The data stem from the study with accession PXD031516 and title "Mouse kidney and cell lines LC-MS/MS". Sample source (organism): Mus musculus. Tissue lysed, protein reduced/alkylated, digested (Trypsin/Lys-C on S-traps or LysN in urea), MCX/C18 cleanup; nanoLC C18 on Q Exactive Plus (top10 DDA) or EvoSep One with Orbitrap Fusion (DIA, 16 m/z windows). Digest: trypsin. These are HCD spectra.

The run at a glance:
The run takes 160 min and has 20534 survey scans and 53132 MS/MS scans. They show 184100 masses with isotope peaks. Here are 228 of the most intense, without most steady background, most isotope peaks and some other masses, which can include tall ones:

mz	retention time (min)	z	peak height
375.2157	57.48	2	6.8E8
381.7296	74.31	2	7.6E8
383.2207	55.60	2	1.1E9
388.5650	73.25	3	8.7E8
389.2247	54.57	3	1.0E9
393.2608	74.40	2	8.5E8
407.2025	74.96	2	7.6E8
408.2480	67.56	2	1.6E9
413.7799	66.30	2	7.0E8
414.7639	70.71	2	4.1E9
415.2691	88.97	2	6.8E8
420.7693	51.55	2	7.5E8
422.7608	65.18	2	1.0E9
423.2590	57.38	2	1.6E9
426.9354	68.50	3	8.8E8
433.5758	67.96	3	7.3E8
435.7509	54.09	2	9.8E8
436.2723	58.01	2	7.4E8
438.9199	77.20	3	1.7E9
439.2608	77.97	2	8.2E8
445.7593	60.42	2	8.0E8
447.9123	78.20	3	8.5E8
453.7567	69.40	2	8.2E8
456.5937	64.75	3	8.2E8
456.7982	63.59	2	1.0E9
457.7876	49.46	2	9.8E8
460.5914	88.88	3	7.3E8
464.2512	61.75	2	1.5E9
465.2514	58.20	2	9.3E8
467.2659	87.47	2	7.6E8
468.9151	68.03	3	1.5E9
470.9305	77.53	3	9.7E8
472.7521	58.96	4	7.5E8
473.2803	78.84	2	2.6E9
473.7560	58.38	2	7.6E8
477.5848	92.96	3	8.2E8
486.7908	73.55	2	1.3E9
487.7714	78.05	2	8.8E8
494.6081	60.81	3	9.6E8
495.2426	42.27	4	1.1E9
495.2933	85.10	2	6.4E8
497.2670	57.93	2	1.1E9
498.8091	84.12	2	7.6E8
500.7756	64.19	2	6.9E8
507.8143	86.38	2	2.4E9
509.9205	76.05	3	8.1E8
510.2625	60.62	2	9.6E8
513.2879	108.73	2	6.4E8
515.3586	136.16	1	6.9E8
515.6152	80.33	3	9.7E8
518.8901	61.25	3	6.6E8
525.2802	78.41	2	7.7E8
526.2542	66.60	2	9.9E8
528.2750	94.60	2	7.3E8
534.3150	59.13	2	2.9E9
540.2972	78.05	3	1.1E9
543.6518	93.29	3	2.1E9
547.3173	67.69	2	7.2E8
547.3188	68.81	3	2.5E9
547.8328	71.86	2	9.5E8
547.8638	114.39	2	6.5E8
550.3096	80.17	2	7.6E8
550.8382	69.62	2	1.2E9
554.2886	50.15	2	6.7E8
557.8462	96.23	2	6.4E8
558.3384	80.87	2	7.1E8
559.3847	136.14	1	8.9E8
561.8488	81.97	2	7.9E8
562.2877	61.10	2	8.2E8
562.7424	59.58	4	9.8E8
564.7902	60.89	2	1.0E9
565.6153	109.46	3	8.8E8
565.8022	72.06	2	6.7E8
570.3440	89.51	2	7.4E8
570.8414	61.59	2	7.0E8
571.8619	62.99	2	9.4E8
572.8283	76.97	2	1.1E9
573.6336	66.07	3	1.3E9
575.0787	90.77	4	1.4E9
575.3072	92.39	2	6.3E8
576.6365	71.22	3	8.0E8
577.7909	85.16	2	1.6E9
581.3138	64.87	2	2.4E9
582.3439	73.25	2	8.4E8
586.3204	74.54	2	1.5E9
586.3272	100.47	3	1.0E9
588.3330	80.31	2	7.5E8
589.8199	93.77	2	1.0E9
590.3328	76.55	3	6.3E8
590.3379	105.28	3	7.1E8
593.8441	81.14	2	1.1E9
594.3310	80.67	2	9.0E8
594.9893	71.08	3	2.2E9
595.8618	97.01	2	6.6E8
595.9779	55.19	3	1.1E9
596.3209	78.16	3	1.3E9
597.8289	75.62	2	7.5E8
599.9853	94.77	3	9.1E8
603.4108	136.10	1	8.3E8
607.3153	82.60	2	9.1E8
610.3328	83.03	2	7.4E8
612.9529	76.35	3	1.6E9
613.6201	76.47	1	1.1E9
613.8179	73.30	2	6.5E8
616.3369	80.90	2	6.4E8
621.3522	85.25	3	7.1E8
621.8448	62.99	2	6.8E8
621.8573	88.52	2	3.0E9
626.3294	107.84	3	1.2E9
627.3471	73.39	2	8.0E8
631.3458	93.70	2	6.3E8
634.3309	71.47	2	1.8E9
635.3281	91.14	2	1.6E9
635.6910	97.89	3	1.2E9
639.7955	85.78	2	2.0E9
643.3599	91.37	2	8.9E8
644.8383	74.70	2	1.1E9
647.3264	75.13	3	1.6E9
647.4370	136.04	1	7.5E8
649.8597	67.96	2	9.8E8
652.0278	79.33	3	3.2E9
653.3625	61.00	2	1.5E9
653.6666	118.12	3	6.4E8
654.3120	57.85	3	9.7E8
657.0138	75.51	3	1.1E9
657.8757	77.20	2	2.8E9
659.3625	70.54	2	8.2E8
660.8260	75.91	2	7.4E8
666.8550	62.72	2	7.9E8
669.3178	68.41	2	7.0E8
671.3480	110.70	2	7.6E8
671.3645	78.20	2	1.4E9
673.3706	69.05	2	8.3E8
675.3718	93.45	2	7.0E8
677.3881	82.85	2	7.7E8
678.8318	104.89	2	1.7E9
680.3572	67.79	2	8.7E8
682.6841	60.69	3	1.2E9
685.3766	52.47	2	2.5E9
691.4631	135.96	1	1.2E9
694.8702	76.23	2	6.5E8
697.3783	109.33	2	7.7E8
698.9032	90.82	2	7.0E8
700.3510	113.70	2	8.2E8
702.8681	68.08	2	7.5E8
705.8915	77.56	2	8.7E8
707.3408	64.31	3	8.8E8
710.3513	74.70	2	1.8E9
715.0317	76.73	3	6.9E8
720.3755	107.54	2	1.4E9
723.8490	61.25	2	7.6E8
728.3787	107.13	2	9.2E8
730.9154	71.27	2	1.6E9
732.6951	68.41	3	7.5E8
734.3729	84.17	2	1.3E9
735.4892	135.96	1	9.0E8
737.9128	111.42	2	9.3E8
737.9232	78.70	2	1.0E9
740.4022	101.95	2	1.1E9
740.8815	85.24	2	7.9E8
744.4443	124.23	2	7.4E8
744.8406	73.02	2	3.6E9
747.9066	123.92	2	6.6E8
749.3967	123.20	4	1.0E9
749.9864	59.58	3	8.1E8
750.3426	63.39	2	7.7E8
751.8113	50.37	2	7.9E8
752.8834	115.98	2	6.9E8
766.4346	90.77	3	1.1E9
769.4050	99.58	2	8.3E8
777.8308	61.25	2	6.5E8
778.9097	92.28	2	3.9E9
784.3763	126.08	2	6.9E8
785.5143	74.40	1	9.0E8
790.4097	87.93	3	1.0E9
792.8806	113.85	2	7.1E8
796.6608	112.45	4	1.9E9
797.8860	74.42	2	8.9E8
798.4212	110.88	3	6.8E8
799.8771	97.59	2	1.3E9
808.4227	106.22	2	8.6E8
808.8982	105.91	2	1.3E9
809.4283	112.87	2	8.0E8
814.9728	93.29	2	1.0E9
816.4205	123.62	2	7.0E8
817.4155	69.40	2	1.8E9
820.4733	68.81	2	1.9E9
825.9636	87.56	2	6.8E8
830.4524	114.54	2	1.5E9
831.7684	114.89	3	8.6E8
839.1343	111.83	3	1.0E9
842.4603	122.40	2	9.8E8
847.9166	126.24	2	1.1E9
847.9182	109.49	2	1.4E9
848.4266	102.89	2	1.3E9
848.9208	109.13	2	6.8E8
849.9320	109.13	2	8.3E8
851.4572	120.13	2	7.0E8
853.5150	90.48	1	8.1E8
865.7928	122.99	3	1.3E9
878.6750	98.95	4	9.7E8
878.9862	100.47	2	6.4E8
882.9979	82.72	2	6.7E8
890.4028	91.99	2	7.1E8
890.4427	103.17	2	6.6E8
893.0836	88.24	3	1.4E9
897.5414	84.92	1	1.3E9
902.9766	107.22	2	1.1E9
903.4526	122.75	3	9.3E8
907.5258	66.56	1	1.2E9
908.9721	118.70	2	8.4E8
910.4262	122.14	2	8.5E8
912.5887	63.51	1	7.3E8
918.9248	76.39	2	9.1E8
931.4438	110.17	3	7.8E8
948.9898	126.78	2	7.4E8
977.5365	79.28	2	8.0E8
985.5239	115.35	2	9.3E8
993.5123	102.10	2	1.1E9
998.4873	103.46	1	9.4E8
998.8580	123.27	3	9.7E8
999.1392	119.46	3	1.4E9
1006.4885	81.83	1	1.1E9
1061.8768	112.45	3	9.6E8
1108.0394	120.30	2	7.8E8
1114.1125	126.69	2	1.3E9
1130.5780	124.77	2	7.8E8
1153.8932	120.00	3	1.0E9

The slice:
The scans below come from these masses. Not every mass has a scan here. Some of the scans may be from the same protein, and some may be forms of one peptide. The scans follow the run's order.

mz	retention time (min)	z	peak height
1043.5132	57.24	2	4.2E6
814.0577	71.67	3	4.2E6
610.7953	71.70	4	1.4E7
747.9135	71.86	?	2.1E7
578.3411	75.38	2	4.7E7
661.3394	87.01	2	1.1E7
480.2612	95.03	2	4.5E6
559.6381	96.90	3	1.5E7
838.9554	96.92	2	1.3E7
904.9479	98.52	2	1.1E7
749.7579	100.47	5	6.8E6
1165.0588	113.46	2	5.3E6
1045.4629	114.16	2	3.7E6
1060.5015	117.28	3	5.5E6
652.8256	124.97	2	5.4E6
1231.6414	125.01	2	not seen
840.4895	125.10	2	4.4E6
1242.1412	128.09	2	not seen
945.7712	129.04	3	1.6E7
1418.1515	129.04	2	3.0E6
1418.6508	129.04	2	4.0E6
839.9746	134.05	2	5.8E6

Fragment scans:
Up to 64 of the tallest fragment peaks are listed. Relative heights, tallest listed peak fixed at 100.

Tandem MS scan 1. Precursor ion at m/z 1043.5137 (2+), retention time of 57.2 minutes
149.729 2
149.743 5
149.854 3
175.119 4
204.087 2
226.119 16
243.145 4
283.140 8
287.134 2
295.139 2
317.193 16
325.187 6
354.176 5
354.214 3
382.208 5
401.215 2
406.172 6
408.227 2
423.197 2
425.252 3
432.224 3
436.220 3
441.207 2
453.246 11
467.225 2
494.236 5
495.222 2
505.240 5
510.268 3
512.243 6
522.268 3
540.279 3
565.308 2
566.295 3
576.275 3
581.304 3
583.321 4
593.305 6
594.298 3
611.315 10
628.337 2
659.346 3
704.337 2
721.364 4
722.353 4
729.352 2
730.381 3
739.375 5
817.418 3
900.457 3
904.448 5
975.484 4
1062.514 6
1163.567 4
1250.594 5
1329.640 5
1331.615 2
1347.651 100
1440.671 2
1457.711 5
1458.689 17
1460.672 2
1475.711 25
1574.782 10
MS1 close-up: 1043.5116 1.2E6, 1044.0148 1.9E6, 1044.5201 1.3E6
Best match: ASAGPQVQPSTSASSANLDAAR
Conf.: 0.99
Source protein: Zinc finger protein 830 (Znf830, Q8R1N0)
What each peak is:
ion	m/z
y14	1347.65
y15	1475.71
y15-NH3	1458.69
internal PQ	226.12
y3	317.19
internal PQVQ	453.25
y16	1574.78
b7	611.32
internal GPQ	283.14
y11	1062.51
b7-H2O	593.31
internal PQV	325.19
b6	512.24
y14-H2O	1329.64
b8	739.38
y15-H2O	1457.71
b6-H2O	494.24
y9	904.45
internal GPQV	382.21
y13	1250.59
internal AGPQ	354.18
y10	975.48
b8-H2O	721.36
y12	1163.57
y1	175.12
a7	583.32
b8-NH3	722.35
y6	659.35
y8	817.42
y4	432.22
b7-NH3	594.30
y18^2	900.46
y7	730.38
b6-NH3	495.22
y15-H2O^2	729.35
b4	287.13

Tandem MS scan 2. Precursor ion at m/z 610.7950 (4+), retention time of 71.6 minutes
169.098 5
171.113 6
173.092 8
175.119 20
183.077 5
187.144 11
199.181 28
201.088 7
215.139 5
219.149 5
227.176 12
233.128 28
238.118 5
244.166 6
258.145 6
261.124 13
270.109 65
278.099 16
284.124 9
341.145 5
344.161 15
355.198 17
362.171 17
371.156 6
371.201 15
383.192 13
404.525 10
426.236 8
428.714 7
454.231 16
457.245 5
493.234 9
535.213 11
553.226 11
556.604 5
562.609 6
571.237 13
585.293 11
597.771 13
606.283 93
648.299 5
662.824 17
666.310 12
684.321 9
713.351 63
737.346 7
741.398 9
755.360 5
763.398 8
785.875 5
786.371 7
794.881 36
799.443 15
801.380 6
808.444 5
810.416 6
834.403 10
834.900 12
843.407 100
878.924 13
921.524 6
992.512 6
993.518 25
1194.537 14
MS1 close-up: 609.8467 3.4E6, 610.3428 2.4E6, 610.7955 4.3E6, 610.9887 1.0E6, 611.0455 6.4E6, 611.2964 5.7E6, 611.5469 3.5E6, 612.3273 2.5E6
Best match: EATPGDIAPYTIPEEDRHC[Carbamidomethyl]IR
Conf.: 0.99
Source protein: Importin-7 (Ipo7, Q9EPL8)
What each peak is:
ion	m/z
y13^2	843.41
y9^2	606.28
internal PGD	270.11
y11^2	713.35
y12^2	794.88
internal PY-CO	233.13
y1	175.12
y10^2	662.82
internal PYT	362.17
internal PGDIA	454.23
y5^2	371.20
internal PYT-H2O	344.16
y9-NH3	1194.54
internal PGDI	383.19
internal PY	261.12
b6	571.24
y14^2	878.92
y9-NH3^2	597.77
b7-H2O	666.31
y13-NH3^2	834.90
y4	585.29
internal TI-CO	187.14
b6-H2O	553.23
b9-H2O	834.40
y9^3	404.53
b7	684.32
b3-H2O	284.12
y7^2	493.23
y5	741.40
a2	173.09
y6^2	428.71
y12-NH3^2	786.37
b8-H2O	737.35
b2	201.09
internal TPGD	371.16
y13^3	562.61
b2-H2O	183.08
internal TI	215.14
y12-H2O^2	785.88
internal AP	169.10
b8	755.36

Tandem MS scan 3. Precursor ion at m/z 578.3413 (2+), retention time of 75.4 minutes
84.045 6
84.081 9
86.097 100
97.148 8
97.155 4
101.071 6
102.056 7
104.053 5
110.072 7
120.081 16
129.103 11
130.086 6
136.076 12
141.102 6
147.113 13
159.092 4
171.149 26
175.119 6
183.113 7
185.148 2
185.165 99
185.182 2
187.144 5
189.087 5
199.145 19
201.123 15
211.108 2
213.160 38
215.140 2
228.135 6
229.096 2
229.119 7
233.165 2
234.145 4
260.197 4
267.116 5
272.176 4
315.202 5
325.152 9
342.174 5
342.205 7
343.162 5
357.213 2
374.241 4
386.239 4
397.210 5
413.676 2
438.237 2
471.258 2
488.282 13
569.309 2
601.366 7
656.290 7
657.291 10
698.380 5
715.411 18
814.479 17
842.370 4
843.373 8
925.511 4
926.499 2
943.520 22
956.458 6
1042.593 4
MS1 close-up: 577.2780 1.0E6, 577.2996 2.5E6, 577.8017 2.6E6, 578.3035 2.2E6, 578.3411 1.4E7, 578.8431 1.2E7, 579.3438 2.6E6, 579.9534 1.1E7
Best match: LVEVNLNNIK
Conf.: 0.99
Source protein: Tropomodulin-3 (Tmod3, Q9JHJ0)
What each peak is:
ion	m/z
imm. L/I	86.10
a2	185.17
b2	213.16
y8	943.52
y6	715.41
y7	814.48
internal VE-CO	201.12
y1	147.11
y4	488.28
y1-H2O	129.10
internal EVN-H2O	325.15
imm. K-NH3	84.08
internal VE	229.12
y5	601.37
b3	342.21
imm. E	102.06
internal NL	228.14
imm. E-H2O	84.05
y1-NH3	130.09
internal EVN	343.16
y6-NH3	698.38
internal NLN	342.17
y2	260.20
y9	1042.59
y3	374.24
y8-H2O	925.51
y4-NH3	471.26
internal NN	229.10
internal VE-H2O	211.11
y8-NH3	926.50
y3-NH3	357.21

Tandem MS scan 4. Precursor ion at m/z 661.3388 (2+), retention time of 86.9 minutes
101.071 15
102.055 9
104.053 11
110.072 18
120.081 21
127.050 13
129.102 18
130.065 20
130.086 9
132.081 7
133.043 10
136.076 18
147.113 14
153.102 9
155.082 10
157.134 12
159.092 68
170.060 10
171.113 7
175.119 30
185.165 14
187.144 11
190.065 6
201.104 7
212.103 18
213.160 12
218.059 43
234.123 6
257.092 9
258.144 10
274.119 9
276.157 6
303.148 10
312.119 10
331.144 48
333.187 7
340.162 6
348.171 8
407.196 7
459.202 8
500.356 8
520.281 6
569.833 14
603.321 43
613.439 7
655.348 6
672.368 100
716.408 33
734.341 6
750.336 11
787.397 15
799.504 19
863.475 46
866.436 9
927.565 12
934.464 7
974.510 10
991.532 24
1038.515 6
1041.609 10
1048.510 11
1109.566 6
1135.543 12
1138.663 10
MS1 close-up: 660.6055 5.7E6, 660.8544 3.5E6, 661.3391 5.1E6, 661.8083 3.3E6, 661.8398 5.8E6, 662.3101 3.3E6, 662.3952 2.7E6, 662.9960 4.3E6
Best match: C[Carbamidomethyl]GLQFLGNVASR
Conf.: 0.99
Source protein: Ataxin-10 (Atxn10, P28658)
What each peak is:
ion	m/z
b3	331.14
y8	863.48
b2	218.06
y6	603.32
y7	716.41
y1	175.12
y9	991.53
imm. F	120.08
imm. Q	101.07
a3	303.15
y9-NH3	974.51
internal VAS	258.14
a1	133.04
b4	459.20
y3	333.19
a2	190.07
Likely also present: AIPNQGEILVIR, charge 2, m/z 661.89; its peaks: y4 500.36, y5 613.44, y7 799.50, y8 927.57, y9 1041.61, y10 1138.66

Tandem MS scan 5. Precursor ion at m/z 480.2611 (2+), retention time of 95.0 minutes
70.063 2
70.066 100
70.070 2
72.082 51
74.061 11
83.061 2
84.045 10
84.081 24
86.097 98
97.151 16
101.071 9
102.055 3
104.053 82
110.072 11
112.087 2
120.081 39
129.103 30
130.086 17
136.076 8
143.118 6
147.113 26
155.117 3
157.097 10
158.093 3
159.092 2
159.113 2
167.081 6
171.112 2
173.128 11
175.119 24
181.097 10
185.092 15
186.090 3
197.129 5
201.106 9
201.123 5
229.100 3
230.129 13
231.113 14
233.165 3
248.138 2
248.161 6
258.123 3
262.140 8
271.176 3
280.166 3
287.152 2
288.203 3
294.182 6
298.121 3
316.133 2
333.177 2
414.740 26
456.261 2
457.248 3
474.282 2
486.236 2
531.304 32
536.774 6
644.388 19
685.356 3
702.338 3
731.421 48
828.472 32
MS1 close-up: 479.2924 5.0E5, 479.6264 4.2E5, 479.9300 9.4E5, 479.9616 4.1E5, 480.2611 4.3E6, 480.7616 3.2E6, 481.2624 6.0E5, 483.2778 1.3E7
Best match: MPSLGWLR
Conf.: 0.99
Source protein: BCL2/adenovirus E1B 19 kDa protein-interacting protein 2 (Bnip2, O54940)
What each peak is:
ion	m/z
imm. P	70.07
imm. L/I	86.10
imm. M	104.05
y6	731.42
y4	531.30
y7	828.47
y7^2	414.74
y1	175.12
y5	644.39
internal PS	185.09
internal SL-CO	173.13
internal PS-CO	157.10
a2	201.11
internal PS-H2O	167.08
internal LG-CO	143.12
internal SL	201.12
b2	229.10
y1-NH3	158.09
y2	288.20
y2-NH3	271.18
b3-H2O	298.12
y3	474.28
b5	486.24
b3	316.13
imm. R-NH3	112.09
internal LG	171.11
imm. W	159.09

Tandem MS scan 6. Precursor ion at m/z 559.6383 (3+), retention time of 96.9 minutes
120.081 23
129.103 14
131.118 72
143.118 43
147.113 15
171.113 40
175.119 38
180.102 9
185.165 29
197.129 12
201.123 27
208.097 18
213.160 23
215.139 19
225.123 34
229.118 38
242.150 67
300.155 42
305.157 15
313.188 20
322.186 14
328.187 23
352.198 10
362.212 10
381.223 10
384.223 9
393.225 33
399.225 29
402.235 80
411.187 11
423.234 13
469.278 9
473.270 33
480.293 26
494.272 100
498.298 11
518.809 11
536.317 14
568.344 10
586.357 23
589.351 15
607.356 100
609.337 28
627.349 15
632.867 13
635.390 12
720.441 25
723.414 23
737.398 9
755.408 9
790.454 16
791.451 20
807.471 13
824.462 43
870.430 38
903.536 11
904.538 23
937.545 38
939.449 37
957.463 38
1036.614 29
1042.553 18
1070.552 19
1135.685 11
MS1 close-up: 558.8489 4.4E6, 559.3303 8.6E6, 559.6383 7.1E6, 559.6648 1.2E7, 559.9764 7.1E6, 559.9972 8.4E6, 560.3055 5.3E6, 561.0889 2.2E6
Best match: ELRVEQDSLLTAFR
Conf.: 0.99
Source protein: Ataxin-10 (Atxn10, P28658)
What each peak is:
ion	m/z
y5	607.36
y4	494.27
internal VE	229.12
b8	957.46
y1	175.12
b7	870.43
b8-H2O	939.45
b2-H2O	225.12
y3	393.23
b5-H2O	609.34
internal SL	201.12
b4-H2O	480.29
y6	720.44
imm. F	120.08
a2	215.14
b9	1070.55
a9	1042.55
y7-NH3	790.45
y5-H2O	589.35
y2-NH3	305.16
b5	627.35
y2	322.19
y7	807.47
b4	498.30
b3-H2O	381.22
b6-H2O	737.40
b6	755.41
Likely also present: LQAVEVVITHLAPGTK, charge 3, m/z 559.33; its peaks: y1 147.11, b2 242.15, b3 313.19, y4 402.24, y5 473.27, y6 586.36, y7 723.41, y8 824.46, y9 937.55, y10 1036.61, y11 1135.69

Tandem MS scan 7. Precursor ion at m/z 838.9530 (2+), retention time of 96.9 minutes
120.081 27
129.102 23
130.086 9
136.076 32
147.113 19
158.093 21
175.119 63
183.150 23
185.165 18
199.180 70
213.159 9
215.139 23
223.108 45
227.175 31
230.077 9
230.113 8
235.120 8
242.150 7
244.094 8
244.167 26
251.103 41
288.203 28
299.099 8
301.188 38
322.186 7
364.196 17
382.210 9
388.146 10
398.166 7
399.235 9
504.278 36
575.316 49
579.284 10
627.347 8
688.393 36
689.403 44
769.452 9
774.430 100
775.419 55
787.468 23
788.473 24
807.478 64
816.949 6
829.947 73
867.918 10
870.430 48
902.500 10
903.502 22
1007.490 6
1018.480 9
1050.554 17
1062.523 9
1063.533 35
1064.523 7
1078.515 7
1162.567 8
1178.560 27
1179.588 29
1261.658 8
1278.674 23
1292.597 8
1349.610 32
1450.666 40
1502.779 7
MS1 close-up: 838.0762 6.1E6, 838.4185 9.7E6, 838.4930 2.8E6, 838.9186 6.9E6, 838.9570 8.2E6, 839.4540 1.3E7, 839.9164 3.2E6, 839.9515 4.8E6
The same neutral mass as scan 6, at another charge and at about the same time. The peaks in common include scan 6's b5, b7, y1, y2 and y7.
Best match: ELRVEQDSLLTAFR
Conf.: 0.99
Source protein: Ataxin-10 (Atxn10, P28658)
What each peak is:
ion	m/z
y13^2	774.43
p-H2O^2	829.95
y7	807.48
y1	175.12
b7	870.43
y10	1179.59
imm. F	120.08
y11	1278.67
a2	215.14
y1-NH3	158.09
y9	1050.55
b3	399.24
b3-NH3	382.21
y10-NH3	1162.57
y11-NH3	1261.66
b5	627.35
b13	1502.78
y2	322.19
Likely also present: LLTGNDC[Carbamidomethyl]DVLASELR, charge 2, m/z 838.42; its peaks: b2 227.18, y2 288.20, y4 504.28, y5 575.32, y6 688.39, y7 787.47, y8 902.50, y9 1062.52

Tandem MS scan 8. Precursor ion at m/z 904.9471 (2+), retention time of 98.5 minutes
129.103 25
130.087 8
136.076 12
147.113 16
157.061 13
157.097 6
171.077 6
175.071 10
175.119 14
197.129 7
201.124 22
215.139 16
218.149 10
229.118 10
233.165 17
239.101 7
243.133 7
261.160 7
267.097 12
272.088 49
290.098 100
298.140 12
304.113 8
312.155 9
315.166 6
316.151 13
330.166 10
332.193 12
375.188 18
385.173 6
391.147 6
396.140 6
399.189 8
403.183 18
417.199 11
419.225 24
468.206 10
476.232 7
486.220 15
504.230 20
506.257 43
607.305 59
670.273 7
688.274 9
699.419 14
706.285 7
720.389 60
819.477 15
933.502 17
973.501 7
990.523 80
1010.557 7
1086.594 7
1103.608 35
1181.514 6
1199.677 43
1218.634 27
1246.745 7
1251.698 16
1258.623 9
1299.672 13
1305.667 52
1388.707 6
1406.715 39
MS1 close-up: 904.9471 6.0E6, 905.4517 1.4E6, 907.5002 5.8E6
Best match: SSDLTSDLGNVLTSSNAK
Conf.: 0.99
Source protein: Acyl-CoA-binding domain-containing protein 5 (Acbd5, Q5XG73)
What each peak is:
ion	m/z
b3	290.10
y10	990.52
y7	720.39
y6	607.31
y13	1305.67
b3-H2O	272.09
y5	506.26
y14	1406.72
y11	1103.61
y12	1218.63
y1-H2O	129.10
y4	419.23
y2-NH3	201.12
b5	504.23
a4	375.19
b4	403.18
y9	933.50
internal LT	215.14
y1	147.11
b5-H2O	486.22
internal SDL	316.15
b2-H2O	157.06
y3	332.19
internal SDL-H2O	298.14
internal SDLT	417.20
b2	175.07
internal DL	229.12
y2	218.15
internal DLT	330.17
b7-H2O	688.27
internal DLT-H2O	312.16
y1-NH3	130.09
internal TSD	304.11
b7	706.29
y10-NH3	973.50
internal LT-H2O	197.13
y3-NH3	315.17
b4-H2O	385.17
y14-H2O	1388.71

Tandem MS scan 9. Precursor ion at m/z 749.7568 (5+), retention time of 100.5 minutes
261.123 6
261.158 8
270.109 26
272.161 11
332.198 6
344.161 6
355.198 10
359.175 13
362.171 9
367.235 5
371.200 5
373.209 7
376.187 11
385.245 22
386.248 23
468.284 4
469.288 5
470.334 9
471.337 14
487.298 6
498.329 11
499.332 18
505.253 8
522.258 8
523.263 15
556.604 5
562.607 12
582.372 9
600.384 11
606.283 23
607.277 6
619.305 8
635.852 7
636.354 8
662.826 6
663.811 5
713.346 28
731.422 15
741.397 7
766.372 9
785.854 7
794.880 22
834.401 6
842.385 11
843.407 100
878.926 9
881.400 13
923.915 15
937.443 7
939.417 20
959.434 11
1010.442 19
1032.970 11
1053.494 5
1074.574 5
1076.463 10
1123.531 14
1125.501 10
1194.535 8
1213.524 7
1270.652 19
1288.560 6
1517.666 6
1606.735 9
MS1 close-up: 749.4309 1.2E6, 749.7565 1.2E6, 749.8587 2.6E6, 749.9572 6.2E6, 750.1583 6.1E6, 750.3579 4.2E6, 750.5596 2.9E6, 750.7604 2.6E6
Relative to scan 2, this peptide measures about 1304.60 Da heavier. The peaks in common include that scan's y5^2, y9^2, y10^2, y11^2, y12^2, y13^2, y13^3 and y14^2.
Best match: NMITQYWPDREATPGDIAPYTIPEEDRHC[Carbamidomethyl]IR
Conf.: 0.90
Source protein: Importin-7 (Ipo7, Q9EPL8)
What each peak is:
ion	m/z
y13^2	843.41
y11^2	713.35
internal PGD	270.11
y9^2	606.28
y12^2	794.88
b3	359.18
y13^3	562.61
b13	1606.74
internal PYT	362.17
y14^2	878.93
y9-NH3	1194.54
y5	741.40
internal PYT-H2O	344.16
y13-H2O^2	834.40
y10^2	662.83
y5^2	371.20

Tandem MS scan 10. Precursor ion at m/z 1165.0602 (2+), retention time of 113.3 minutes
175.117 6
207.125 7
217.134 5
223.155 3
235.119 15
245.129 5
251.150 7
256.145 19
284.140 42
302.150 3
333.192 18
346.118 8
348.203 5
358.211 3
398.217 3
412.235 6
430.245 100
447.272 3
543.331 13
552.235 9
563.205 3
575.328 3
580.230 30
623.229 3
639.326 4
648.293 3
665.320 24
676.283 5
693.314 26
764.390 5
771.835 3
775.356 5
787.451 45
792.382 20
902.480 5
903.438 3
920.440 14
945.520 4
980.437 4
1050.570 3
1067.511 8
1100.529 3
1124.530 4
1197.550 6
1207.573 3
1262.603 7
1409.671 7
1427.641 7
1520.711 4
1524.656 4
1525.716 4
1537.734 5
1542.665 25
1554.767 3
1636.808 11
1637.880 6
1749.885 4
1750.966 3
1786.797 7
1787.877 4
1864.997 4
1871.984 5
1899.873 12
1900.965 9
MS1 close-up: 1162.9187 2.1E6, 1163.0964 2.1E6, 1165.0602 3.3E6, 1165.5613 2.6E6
Best match: ANC[Carbamidomethyl]PHIVQFGSTDDPFLPWK
Conf.: 0.99
Source protein: Serine hydrolase RBBP9 (Rbbp9, O88851)
What each peak is:
ion	m/z
y3	430.25
y6	787.45
internal PW	284.14
b5	580.23
b6	693.31
b14	1542.67
a6	665.32
b7	792.38
internal PW-CO	256.15
y2	333.19
internal PH	235.12
b8	920.44
y4	543.33
b17	1899.87
y14	1636.81
a5	552.24
b9	1067.51
b3	346.12
b16	1786.80
y11	1262.60
y12	1409.67
b13	1427.64
internal PH-CO	207.13
internal HI	251.15
y3-H2O	412.24
internal PF	245.13
internal PF-CO	217.13
a7	764.39
y7	902.48
y13	1537.73
b6-NH3	676.28
internal PHI	348.20
b7-NH3	775.36
y13-NH3	1520.71
y15	1749.89
b10	1124.53
b14-H2O	1524.66
internal PFL	358.21
internal PHIV	447.27
b12-NH3^2	648.29
b5-NH3	563.21
internal PHIVQ	575.33
internal HI-CO	223.16
b14^2	771.84

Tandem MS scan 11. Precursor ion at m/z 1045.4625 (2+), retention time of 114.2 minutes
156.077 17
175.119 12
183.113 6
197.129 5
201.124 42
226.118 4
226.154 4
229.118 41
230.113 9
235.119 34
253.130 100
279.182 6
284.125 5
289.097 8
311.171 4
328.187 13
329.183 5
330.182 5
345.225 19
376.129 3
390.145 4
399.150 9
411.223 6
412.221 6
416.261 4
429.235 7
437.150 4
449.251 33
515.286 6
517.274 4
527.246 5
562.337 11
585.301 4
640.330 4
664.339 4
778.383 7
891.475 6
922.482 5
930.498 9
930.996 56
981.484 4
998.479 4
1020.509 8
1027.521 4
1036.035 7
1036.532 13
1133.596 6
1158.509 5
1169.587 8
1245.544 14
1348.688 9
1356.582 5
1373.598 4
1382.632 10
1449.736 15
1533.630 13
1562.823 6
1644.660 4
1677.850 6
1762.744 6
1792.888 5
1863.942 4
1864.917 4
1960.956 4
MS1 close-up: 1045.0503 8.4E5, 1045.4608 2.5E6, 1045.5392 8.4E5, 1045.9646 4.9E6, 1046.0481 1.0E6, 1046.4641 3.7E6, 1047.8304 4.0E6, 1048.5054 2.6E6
Best match: no confident match

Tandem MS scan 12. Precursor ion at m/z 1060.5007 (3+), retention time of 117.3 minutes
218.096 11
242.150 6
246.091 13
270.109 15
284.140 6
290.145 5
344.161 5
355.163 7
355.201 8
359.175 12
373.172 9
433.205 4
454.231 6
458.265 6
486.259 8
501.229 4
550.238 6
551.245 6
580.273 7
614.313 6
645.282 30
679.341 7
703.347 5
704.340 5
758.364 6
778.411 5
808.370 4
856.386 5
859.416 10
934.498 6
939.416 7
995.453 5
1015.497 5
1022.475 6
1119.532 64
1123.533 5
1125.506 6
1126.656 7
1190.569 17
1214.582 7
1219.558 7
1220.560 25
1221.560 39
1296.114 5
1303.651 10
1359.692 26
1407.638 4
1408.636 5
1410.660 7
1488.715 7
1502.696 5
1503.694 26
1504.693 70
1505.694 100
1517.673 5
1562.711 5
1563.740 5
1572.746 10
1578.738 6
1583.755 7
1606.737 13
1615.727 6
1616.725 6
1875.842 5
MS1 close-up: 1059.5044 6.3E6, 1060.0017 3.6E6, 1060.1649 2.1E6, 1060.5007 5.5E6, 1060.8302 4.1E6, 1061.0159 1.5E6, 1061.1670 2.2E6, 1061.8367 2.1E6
Best match: NMITQYWPDREATPGDIAPYTIPEEDR with an M+1 precursor
Conf.: 0.99
Source protein: Importin-7 (Ipo7, Q9EPL8)
What each peak is:
ion	m/z
b12	1505.69
y9	1119.53
y5	645.28
y10	1190.57
internal PGD	270.11
b2	246.09
b13	1606.74
b3	359.18
a2	218.10
y7	859.42
y11	1303.65
y14	1572.75
y24^2	1410.66
y21^2	1214.58
internal WP	284.14
a13	1578.74
y6	758.36
internal PGDIA	454.23
y8	1022.48
y22^2	1296.11
b26^2	1502.70
b16	1875.84
y2	290.15
y18^2	1015.50
internal APYT	433.21

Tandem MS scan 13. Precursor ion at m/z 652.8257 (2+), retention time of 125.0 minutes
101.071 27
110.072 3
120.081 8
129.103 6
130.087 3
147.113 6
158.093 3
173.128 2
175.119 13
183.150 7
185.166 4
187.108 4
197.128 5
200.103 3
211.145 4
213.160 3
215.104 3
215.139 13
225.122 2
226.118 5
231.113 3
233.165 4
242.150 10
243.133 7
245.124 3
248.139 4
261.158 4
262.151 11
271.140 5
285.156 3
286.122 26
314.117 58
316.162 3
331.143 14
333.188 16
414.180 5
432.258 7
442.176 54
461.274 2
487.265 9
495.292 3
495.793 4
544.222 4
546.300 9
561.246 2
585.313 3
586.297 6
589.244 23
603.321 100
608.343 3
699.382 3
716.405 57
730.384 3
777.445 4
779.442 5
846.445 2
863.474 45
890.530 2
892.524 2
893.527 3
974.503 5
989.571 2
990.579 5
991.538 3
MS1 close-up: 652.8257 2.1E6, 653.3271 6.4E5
Compared with scan 4, the neutral mass is about 17.03 Da lighter. The peaks in common include scan 4's y1, y3, y6, y7, y8 and y9. Moved by the same mass: that scan's b3 to 314.12, b4 to 442.18.
Best match: C[Pyro-carbamidomethyl]GLQFLGNVASR
Conf.: 0.70
Source protein: Ataxin-10 (Atxn10, P28658), if the peptide is right
What each peak is:
ion	m/z
y6	603.32
b3	314.12
y7	716.41
b4	442.18
y8	863.47
imm. Q	101.07
a3	286.12
b5	589.24
y3	333.19
y1	175.12
y2	262.15
internal LQ	242.15
y9-H2O^2	487.27
y5	546.30
imm. F	120.08
y4	432.26
y6-NH3	586.30
a4	414.18
internal GNV	271.14
y9-NH3	974.50
internal FL	261.16
internal FL-CO	233.17
y9	991.54
y3-NH3	316.16
internal LGN	285.16
y7-NH3	699.38
y2-NH3	245.12
y1-NH3	158.09
y6-H2O	585.31
a5	561.25
y8-NH3	846.45

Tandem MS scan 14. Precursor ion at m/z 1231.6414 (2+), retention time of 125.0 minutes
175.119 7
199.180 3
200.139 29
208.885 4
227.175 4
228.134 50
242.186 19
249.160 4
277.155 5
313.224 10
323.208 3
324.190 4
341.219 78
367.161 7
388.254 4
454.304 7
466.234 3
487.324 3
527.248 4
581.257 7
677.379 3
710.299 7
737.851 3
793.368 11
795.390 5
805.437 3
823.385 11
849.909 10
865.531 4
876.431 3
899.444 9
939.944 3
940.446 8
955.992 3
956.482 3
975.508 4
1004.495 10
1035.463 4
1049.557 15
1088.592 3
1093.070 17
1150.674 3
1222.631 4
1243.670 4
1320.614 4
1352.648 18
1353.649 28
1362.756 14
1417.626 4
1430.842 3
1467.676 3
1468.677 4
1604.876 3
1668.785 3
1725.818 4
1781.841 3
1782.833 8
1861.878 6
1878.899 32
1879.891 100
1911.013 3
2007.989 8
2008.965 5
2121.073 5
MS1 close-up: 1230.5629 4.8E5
Best match: NLILKPGGSLDGMDMLQNFLQR with an M+2 precursor
Conf.: 0.95
Source protein: Neurolysin, mitochondrial (Nln, Q91YP2)
What each peak is:
ion	m/z
y17+i	1879.89
b3	341.22
b2	228.13
y17	1878.90
a2	200.14
y11+i	1353.65
internal LK	242.19
y11	1352.65
y8	1049.56
a3	313.22
y16+i	1782.83
y17^2+i	940.45
y1	175.12
b4	454.30
y17-NH3	1861.88
y12+i	1468.68
internal PGGSLD	527.25
b3-NH3	324.19
internal LI	227.18
b3-H2O	323.21
y6	805.44
y5	677.38
y17^2	939.94
y16	1781.84
internal LI-CO	199.18
y12	1467.68

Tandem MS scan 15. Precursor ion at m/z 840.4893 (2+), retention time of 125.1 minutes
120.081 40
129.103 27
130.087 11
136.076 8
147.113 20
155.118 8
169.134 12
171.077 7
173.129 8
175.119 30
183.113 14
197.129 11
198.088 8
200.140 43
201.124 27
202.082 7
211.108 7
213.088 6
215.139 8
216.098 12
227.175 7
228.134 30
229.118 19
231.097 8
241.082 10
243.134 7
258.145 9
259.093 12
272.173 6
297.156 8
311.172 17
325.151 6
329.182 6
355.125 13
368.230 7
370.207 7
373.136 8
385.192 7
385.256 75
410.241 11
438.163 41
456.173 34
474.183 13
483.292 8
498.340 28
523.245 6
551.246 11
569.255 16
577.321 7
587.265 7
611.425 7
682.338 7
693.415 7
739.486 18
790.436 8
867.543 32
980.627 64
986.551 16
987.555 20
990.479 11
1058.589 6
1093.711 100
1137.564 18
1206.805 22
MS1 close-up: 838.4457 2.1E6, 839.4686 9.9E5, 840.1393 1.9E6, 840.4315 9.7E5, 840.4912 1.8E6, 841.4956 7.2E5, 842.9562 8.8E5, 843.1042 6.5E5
Best match: EENTIILQQLLPLR
Conf.: 0.99
Source protein: Neurolysin, mitochondrial (Nln, Q91YP2)
What each peak is:
ion	m/z
y9	1093.71
y3	385.26
y8	980.63
b4-H2O	456.17
y7	867.54
y1	175.12
y4	498.34
y10	1206.81
y6	739.49
internal NTI-H2O	311.17
b5-H2O	569.26
b4	474.18
b3-H2O	355.13
b2	259.09
internal NT	216.10
internal TI-H2O	197.13
b2-H2O	241.08
internal NT-H2O	198.09
internal TI	215.14
internal ILQQ	483.29
b3	373.14
a2	231.10
internal LQQ	370.21
b5	587.27
y5	611.43
internal II	227.18
b6-H2O	682.34
y3-NH3	368.23
internal NTI	329.18

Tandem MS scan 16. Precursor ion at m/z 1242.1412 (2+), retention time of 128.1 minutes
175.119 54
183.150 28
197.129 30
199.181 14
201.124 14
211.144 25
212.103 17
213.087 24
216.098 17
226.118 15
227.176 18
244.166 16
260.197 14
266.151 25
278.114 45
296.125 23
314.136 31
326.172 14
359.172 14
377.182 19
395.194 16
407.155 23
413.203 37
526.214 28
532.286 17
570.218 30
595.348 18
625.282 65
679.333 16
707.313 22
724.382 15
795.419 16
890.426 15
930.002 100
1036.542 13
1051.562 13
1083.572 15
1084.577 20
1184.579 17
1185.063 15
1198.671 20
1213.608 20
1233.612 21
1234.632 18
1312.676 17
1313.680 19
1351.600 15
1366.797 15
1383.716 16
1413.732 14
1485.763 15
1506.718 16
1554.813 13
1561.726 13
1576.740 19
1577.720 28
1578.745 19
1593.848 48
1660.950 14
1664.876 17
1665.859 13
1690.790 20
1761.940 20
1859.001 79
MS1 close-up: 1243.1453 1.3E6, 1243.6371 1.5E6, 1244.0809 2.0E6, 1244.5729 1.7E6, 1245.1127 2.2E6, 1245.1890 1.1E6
Best match: VPSEPDPPAPLAEGAFLAETSFLK
Conf.: 0.99
Source protein: Zinc finger protein 687 (Znf687, Q9D2D7)
What each peak is:
ion	m/z
y18^2	930.00
y18	1859.00
b6	625.28
y15	1593.85
b4	413.20
internal PSE	314.14
b2	197.13
internal PSEPD	526.21
b3-H2O	266.15
internal PSE-H2O	296.13
y17	1761.94
y12+i	1313.68
y5	595.35
y12	1312.68
y16	1664.88
b4-H2O	395.19
y7	795.42
y13	1383.72
y6	724.38
b9	890.43
y2	260.20

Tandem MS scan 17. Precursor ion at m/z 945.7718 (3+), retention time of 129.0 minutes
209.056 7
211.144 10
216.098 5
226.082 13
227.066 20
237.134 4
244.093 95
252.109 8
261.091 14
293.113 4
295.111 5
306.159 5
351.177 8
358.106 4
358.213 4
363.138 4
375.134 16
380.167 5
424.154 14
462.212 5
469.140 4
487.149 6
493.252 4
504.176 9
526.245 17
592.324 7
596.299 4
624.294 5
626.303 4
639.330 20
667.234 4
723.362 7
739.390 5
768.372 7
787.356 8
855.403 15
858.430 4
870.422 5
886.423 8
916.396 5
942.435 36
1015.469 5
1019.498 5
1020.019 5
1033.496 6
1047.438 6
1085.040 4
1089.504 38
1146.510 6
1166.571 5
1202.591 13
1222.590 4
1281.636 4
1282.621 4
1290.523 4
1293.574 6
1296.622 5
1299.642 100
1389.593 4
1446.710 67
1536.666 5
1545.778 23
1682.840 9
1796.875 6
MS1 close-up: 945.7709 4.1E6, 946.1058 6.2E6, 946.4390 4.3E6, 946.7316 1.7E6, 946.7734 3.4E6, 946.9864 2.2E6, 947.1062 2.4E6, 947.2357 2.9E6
Best match: DQMEYMLQNHVFPLFSSELGYMR
Conf.: 0.99
Source protein: Importin-7 (Ipo7, Q9EPL8)
What each peak is:
ion	m/z
y11	1299.64
b2	244.09
y12	1446.71
y9	1089.50
y8	942.44
y13	1545.78
b2-NH3	227.07
y5	639.33
y4	526.25
b3	375.13
y7	855.40
internal ME	261.09
internal MEY	424.15
y10	1202.59
b2-H2O	226.08
internal PL	211.14
y14	1682.84
b4	504.18
internal NHV	351.18
internal NH	252.11
y6	768.37
b4-NH3	487.15
y15	1796.88
internal QNH	380.17
a2	216.10
y19^2	1166.57
b12	1536.67
y2	306.16
internal YM	295.11
y11-H2O	1281.64
y11-NH3	1282.62
b11	1389.59
internal EY	293.11
internal LQNH	493.25
b10	1290.52
b3-NH3	358.11
y18^2	1085.04
internal HV	237.13
internal FPL	358.21
b5	667.23

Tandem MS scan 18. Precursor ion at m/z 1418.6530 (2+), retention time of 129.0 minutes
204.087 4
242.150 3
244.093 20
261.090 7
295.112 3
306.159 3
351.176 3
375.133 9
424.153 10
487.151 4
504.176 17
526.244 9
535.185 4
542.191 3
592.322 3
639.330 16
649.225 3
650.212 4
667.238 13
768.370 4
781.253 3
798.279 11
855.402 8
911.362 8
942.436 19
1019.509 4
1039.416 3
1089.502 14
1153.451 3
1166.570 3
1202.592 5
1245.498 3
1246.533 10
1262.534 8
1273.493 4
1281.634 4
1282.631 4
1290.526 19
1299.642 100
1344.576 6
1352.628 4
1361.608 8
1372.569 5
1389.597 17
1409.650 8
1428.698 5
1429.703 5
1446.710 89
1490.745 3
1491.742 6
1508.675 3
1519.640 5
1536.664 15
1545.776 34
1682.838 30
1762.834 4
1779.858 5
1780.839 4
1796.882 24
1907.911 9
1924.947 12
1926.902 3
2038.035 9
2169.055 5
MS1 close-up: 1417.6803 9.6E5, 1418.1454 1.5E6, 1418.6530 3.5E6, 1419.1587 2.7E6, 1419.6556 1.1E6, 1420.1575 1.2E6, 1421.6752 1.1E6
Best match: DQMEYMLQNHVFPLFSSELGYMR with an M+1 precursor
Conf.: 0.99
Source protein: Importin-7 (Ipo7, Q9EPL8)
What each peak is:
ion	m/z
y11	1299.64
y12	1446.71
y13	1545.78
y14	1682.84
y15	1796.88
b2	244.09
y8	942.44
b10	1290.53
b4	504.18
b11	1389.60
y5	639.33
b12	1536.66
y9	1089.50
b5	667.24
y16	1924.95
b6	798.28
internal MEY	424.15
y17	2038.04
y4	526.24
b3	375.13
y16-NH3	1907.91
a10	1262.53
p-NH3^2	1409.65
b7	911.36
y7	855.40
internal ME	261.09
b11-NH3	1372.57
y10	1202.59
y12-H2O+i	1429.70
y12-H2O	1428.70
y15-NH3	1779.86
b12-NH3	1519.64
y18	2169.06
y11-H2O+i	1282.63
b5-NH3	650.21
b10-NH3	1273.49
b4-NH3	487.15
y11-H2O	1281.63
y6	768.37
y17^2	1019.51
y2	306.16
internal YM	295.11
b8	1039.42
b5-H2O	649.23
a12	1508.68
y19^2	1166.57
b6-NH3	781.25
internal LQ	242.15
internal NHV	351.18

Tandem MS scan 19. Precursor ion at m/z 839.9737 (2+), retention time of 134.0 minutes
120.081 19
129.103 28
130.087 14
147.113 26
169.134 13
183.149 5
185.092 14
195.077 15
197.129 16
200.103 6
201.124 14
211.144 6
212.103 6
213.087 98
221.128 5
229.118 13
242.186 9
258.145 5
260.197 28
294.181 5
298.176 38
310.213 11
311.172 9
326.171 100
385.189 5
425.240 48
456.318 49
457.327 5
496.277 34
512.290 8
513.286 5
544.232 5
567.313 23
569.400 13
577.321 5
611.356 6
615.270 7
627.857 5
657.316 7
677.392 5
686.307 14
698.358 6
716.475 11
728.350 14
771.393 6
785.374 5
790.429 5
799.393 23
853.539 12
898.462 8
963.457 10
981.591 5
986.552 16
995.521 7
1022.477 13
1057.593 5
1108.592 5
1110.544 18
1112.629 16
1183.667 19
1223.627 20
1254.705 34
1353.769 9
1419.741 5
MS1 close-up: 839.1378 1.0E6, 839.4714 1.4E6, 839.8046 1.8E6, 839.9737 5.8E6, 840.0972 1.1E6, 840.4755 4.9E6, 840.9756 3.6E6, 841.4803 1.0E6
Best match: [Formyl]-SPLVAAMQHFLPVLK
Conf.: 0.90
Source protein: Importin-7 (Ipo7, Q9EPL8)
What each peak is:
ion	m/z
b3	326.17
b2	213.09
y4	456.32
b4	425.24
a3	298.18
b5	496.28
y11	1254.71
y1-H2O	129.10
y2	260.20
y1	147.11
b6	567.31
b11	1223.63
y10	1183.67
imm. F	120.08
b10	1110.54
internal PV	197.13
y9	1112.63
b2-H2O	195.08
y1-NH3	130.09
a2	185.09
y5	569.40
internal PV-CO	169.13
y7	853.54
internal PLV	310.21
y6	716.48
y12	1353.77
y2-H2O	242.19
internal PL	211.14
b7	698.36
y8	981.59
y12^2	677.39
y11^2	627.86
internal MQHF	544.23
internal PL-CO	183.15
b13	1419.74

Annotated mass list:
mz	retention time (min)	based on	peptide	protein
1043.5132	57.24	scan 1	ASAGPQVQPSTSASSANLDAAR	Znf830
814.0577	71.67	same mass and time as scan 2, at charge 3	EATPGDIAPYTIPEEDRHC[Carbamidomethyl]IR	Ipo7
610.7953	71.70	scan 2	EATPGDIAPYTIPEEDRHC[Carbamidomethyl]IR	Ipo7
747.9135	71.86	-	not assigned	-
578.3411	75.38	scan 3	LVEVNLNNIK	Tmod3
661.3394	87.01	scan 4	C[Carbamidomethyl]GLQFLGNVASR	Atxn10
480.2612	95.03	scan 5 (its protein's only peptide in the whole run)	MPSLGWLR	Bnip2 (rests on one peptide)
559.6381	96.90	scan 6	ELRVEQDSLLTAFR	Atxn10
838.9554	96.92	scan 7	ELRVEQDSLLTAFR	Atxn10
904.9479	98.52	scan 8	SSDLTSDLGNVLTSSNAK	Acbd5
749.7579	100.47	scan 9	NMITQYWPDREATPGDIAPYTIPEEDRHC[Carbamidomethyl]IR	Ipo7
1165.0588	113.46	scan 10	ANC[Carbamidomethyl]PHIVQFGSTDDPFLPWK	Rbbp9
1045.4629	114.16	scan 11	not assigned	-
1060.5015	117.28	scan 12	NMITQYWPDREATPGDIAPYTIPEEDR with an M+1 precursor	Ipo7
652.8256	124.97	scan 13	C[Pyro-carbamidomethyl]GLQFLGNVASR (uncertain)	Atxn10, if the peptide is right
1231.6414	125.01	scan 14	NLILKPGGSLDGMDMLQNFLQR with an M+2 precursor	Nln
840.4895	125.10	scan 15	EENTIILQQLLPLR	Nln
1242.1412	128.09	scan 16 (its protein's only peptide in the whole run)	VPSEPDPPAPLAEGAFLAETSFLK	Znf687 (rests on one peptide)
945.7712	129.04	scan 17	DQMEYMLQNHVFPLFSSELGYMR	Ipo7
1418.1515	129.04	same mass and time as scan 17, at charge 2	DQMEYMLQNHVFPLFSSELGYMR	Ipo7
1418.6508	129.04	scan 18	DQMEYMLQNHVFPLFSSELGYMR with an M+1 precursor	Ipo7
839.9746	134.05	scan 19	[Formyl]-SPLVAAMQHFLPVLK	Ipo7

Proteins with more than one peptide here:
- Scans 2, 9, 12, 17, 18 and 19: 5 peptides of Importin-7 (Ipo7, Q9EPL8). These scans cover residues 62-92, 168-182 and 451-473 of its 1038 residues.
- Scans 4, 6 and 7: 2 peptides of Ataxin-10 (Atxn10, P28658). These scans cover residues 120-145 of its 475 residues. Scan 13 may belong here too.
- Scans 14 and 15: 2 peptides of Neurolysin, mitochondrial (Nln, Q91YP2). These scans cover residues 274-287 and 667-688 of its 704 residues.